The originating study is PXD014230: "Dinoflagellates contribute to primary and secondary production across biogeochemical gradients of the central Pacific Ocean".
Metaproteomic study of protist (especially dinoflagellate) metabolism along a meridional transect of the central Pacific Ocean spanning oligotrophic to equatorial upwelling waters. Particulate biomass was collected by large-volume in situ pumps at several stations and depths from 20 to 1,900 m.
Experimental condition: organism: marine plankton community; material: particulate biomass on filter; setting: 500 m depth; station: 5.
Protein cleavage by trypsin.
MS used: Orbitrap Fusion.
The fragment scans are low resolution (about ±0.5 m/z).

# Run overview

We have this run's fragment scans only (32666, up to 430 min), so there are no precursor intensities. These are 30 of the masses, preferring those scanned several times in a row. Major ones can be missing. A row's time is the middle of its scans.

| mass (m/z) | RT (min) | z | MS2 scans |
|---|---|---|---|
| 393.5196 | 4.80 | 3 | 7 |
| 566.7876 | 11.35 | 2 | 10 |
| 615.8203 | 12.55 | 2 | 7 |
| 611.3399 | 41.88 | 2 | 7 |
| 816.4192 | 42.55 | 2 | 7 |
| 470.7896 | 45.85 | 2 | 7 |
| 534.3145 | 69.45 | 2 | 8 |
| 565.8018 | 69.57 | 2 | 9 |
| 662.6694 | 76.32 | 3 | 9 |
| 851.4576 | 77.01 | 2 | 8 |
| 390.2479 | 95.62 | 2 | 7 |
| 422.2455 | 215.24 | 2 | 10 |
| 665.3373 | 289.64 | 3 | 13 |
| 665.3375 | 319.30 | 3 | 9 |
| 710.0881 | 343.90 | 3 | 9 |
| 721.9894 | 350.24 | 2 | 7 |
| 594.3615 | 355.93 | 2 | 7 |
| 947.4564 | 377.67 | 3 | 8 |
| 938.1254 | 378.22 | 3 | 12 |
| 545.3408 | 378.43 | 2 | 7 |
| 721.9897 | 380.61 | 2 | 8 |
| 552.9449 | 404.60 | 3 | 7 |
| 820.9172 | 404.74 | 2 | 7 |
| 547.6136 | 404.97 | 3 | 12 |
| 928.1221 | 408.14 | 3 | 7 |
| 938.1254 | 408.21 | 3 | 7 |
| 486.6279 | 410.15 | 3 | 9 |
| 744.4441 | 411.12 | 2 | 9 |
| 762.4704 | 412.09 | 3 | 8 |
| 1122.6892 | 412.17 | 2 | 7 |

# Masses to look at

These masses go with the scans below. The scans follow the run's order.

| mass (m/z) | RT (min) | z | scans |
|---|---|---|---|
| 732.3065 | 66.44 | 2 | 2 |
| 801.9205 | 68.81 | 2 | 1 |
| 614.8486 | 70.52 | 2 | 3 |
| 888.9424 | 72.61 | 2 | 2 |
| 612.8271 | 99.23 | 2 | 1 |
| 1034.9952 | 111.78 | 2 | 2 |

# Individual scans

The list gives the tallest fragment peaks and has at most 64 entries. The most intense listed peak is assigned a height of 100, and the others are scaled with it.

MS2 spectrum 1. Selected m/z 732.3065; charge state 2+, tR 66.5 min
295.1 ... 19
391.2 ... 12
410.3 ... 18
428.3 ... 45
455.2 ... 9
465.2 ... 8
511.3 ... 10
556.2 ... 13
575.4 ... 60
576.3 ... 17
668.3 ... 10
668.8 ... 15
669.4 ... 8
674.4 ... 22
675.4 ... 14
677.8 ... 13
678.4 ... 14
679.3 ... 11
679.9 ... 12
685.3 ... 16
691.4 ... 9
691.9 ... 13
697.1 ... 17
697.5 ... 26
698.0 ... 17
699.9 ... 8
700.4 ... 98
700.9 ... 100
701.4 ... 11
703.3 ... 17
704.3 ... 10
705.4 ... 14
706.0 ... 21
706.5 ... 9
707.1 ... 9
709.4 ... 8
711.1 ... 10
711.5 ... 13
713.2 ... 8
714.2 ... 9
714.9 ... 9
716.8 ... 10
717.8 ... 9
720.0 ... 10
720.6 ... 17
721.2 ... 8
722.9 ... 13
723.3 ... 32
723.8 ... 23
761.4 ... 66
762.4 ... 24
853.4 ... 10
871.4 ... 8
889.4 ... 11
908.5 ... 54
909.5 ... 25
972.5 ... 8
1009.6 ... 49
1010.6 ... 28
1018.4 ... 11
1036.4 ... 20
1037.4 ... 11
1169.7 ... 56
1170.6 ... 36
Interpreted peaks: 428.3 is y4, 575.4 is y5 +M(+15.99), 674.4 is y6 +V, 761.4 is y7 +S, 703.3 is b5, 889.4 is b7 +SV, 1036.4 is b8 +M(+15.99), 410.3 is y4-H2O, 685.3 is b5-H2O, 871.4 is b7-H2O, 1018.4 is b8-H2O, 723.3 is p-H2O 2+, 576.3 is y5 13C, 704.3 is b5 13C, 762.4 is y7 13C, 1037.4 is b8 13C
Ranked matches:
- M(+15.99)MC(+57.02)TYSVM(+15.99)PSPK (0.55)
- MM(+15.99)C(+57.02)TYSVM(+15.99)PSPK (0.15)
- M(+15.99)M(+15.99)C(+57.02)TYSVMPSPK (0.15)
Too few site-determining ions to place the modification firmly.

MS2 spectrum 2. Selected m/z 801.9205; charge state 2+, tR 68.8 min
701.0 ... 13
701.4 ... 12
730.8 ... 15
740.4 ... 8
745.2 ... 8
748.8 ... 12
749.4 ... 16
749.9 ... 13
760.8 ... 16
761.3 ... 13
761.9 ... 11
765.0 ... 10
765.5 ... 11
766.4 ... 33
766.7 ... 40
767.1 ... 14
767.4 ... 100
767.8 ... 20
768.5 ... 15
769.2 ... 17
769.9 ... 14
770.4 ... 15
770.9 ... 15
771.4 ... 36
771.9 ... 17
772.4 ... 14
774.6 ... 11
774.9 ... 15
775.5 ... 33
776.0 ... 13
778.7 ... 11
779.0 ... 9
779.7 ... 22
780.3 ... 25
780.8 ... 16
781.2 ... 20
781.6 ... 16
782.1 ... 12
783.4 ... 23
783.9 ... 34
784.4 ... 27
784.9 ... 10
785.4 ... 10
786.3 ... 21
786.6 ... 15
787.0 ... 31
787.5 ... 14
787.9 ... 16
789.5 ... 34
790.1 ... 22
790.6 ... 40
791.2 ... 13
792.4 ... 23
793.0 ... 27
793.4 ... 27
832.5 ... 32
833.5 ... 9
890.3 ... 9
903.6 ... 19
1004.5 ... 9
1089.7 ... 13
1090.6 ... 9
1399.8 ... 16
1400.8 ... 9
Interpreted peaks: 775.5 is y8, 832.5 is y9 +G, 903.6 is y10 +A, 1089.7 is y12 +DA, 771.4 is b8, 1399.8 is b15, 793.0 is p-H2O 2+, 833.5 is y9 13C, 1090.6 is y12 13C, 1400.8 is b15 13C
Ranked matches:
- ITDALDAAGNTTAAIGK (0.60)
- anything else (0.40)

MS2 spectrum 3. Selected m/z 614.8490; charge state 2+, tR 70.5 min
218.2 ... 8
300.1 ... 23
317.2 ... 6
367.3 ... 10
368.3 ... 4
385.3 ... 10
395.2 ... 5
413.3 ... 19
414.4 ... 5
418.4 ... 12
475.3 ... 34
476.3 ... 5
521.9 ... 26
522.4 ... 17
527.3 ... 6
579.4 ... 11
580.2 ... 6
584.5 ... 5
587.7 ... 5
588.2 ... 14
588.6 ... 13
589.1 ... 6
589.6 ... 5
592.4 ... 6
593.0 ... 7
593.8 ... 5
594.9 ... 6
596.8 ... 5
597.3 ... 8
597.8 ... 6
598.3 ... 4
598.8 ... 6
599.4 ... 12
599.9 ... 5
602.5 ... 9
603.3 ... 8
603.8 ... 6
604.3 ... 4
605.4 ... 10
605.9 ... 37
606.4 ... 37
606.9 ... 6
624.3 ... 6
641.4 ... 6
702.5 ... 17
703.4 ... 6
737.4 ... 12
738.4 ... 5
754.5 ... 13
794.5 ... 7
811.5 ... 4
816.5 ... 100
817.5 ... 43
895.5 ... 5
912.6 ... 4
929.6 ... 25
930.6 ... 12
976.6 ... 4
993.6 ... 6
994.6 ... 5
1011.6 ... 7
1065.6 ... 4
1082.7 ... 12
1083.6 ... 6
Interpreted peaks: 218.2 is y2 +AK, 317.2 is y3 +V, 418.4 is y4 +T, 475.3 is y5 +G, 588.6 is y6 +L, 702.5 is y7 +N, 816.5 is y8 +N, 929.6 is y9 +I, 521.9 is y10 2+ +L, 579.4 is y11 2+ +D, 300.1 is b3 +ADL, 413.3 is b4 +I, 527.3 is b5 +N, 641.4 is b6 +N, 754.5 is b7 +L, 811.5 is b8 +G, 1011.6 is b10 +TV, 1082.7 is b11 +A, 395.2 is b4-H2O, 624.3 is b6-NH3, 737.4 is b7-NH3, 794.5 is b8-NH3, 895.5 is b9-NH3, 993.6 is b10-H2O, 1065.6 is b11-NH3, 385.3 is a4, 605.9 is p-H2O 2+, 414.4 is b4 13C, 476.3 is y5 13C, 703.4 is y7 13C, 738.4 is b7-NH3 13C, 817.5 is y8 13C, 930.6 is y9 13C, 1083.6 is b11 13C
Ranked matches:
- ADLINNLGTVAK (0.99)

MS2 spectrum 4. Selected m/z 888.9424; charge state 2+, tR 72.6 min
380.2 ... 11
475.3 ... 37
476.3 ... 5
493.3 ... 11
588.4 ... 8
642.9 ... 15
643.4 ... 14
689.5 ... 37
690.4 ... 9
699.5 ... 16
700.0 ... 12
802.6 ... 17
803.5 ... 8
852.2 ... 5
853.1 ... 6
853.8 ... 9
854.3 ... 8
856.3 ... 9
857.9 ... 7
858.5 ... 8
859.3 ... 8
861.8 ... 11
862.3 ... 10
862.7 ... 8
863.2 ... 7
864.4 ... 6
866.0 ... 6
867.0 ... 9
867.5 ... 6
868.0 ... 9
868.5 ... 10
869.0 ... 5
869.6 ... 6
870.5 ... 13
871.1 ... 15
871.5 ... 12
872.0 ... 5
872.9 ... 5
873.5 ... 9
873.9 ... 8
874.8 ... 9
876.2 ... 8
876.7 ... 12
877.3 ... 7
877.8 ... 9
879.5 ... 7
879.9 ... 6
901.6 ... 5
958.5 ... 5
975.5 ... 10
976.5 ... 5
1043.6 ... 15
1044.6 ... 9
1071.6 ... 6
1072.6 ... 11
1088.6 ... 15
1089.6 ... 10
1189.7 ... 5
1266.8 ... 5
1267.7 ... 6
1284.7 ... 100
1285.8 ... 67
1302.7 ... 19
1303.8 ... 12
Interpreted peaks: 475.3 is y4, 588.4 is y5 +I, 689.5 is y6 +T, 802.6 is y7 +I, 901.6 is y8 +V, 1072.6 is y10 +GN, 1284.7 is y12 +PD, 642.9 is y12 2+, 699.5 is y13 2+ +L, 380.2 is b3 +SYE, 493.3 is b4 +L, 975.5 is b9, 1088.6 is b10 +I, 1189.7 is b11 +T, 1302.7 is b12 +I, 1266.8 is y12-H2O, 1267.7 is y12-NH3, 858.5 is b8-H2O, 859.3 is b8-NH3, 958.5 is b9-NH3, 1071.6 is b10-NH3, 879.9 is p-H2O 2+, 690.4 is y6 13C, 803.5 is y7 13C, 976.5 is b9 13C, 1089.6 is b10 13C, 1285.8 is y12 13C, 1303.8 is b12 13C
Ranked matches:
- SYELPDGNVITIGNER (0.99)

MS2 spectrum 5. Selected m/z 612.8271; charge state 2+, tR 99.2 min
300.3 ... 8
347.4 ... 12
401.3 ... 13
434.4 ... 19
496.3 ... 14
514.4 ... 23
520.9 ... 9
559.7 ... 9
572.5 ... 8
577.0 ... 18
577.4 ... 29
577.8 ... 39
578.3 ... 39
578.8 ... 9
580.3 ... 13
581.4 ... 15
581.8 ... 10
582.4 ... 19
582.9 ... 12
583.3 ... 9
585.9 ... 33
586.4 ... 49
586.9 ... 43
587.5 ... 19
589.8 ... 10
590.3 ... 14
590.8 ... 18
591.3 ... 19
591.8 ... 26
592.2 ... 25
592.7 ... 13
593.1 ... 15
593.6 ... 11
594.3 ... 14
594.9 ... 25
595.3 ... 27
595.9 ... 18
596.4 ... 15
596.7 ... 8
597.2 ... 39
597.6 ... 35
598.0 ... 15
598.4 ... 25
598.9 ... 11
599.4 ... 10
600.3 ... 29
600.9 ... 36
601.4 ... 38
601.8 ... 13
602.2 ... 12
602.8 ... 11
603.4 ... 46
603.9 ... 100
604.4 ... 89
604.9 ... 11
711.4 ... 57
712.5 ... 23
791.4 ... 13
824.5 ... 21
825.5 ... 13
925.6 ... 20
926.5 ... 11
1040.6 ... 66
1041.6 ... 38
Interpreted peaks: 347.4 is y3 +SIK, 434.4 is y4 +S, 597.2 is y5 +Y, 711.4 is y6 +N, 824.5 is y7 +L, 925.6 is y8 +T, 1040.6 is y9 +D, 520.9 is y9 2+, 577.4 is y10 2+ +L, 300.3 is b3 +ALD, 401.3 is b4 +T, 514.4 is b5 +L, 791.4 is b7 +NY, 580.3 is y5-NH3, 496.3 is b5-H2O, 603.9 is p-H2O 2+, 712.5 is y6 13C, 825.5 is y7 13C, 926.5 is y8 13C, 1041.6 is y9 13C
Ranked matches:
- ALDTLNYSSIK (0.99)

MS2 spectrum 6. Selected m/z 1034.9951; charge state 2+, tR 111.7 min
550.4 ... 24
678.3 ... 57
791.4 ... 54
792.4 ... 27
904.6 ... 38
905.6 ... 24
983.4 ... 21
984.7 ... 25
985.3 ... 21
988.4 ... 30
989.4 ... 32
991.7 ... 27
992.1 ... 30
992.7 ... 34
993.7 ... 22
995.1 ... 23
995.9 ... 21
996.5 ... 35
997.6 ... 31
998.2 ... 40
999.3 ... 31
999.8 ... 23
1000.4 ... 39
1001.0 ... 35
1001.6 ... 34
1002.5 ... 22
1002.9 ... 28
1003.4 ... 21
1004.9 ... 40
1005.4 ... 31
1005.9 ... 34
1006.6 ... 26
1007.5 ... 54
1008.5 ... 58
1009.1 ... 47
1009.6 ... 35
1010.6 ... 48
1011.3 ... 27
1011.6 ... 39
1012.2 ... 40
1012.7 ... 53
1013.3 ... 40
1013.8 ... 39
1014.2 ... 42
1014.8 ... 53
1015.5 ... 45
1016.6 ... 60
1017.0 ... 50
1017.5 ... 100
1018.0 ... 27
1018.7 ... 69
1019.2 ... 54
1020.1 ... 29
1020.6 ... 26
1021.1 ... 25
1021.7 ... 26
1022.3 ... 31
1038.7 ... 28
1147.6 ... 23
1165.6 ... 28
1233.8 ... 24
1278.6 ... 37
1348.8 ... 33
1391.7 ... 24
Interpreted peaks: 550.4 is y4, 678.3 is y5 +Q, 791.4 is y6 +L, 904.6 is y7 +L, 1017.5 is y8 +L, 1233.8 is y10 +SE, 1348.8 is y11 +D, 1165.6 is b11, 1278.6 is b12 +L, 1391.7 is b13 +L, 792.4 is y6 13C, 905.6 is y7 13C
Ranked matches:
- NDASDFADSELLLQDFIR (0.90)

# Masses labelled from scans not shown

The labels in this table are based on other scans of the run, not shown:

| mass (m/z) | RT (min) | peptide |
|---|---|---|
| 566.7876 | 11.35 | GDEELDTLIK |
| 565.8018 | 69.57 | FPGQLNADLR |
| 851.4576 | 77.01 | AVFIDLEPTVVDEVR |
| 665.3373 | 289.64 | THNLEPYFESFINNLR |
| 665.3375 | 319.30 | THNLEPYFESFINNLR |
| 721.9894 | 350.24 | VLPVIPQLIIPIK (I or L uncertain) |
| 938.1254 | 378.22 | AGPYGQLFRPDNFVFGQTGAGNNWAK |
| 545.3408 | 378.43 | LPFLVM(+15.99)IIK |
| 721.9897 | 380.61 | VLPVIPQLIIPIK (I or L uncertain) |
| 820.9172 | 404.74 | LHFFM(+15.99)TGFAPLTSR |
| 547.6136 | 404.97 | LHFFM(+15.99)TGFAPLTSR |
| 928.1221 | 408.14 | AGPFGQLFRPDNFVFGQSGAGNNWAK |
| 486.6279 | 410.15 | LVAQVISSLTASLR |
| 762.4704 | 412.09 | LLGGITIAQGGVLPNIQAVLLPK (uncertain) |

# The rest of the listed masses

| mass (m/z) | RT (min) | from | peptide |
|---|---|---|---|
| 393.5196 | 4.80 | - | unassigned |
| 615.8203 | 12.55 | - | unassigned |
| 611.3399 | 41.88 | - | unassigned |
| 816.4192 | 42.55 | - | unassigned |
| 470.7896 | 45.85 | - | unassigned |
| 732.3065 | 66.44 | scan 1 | M(+15.99)MC(+57.02)TYSVM(+15.99)PSPK (site uncertain) |
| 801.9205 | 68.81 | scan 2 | ITDALDAAGNTTAAIGK (uncertain) |
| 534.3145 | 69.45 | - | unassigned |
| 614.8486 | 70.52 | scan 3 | ADLINNLGTVAK |
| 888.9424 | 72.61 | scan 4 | SYELPDGNVITIGNER |
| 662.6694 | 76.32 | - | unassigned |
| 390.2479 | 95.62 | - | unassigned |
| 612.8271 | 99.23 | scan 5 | ALDTLNYSSIK |
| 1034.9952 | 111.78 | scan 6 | NDASDFADSELLLQDFIR |
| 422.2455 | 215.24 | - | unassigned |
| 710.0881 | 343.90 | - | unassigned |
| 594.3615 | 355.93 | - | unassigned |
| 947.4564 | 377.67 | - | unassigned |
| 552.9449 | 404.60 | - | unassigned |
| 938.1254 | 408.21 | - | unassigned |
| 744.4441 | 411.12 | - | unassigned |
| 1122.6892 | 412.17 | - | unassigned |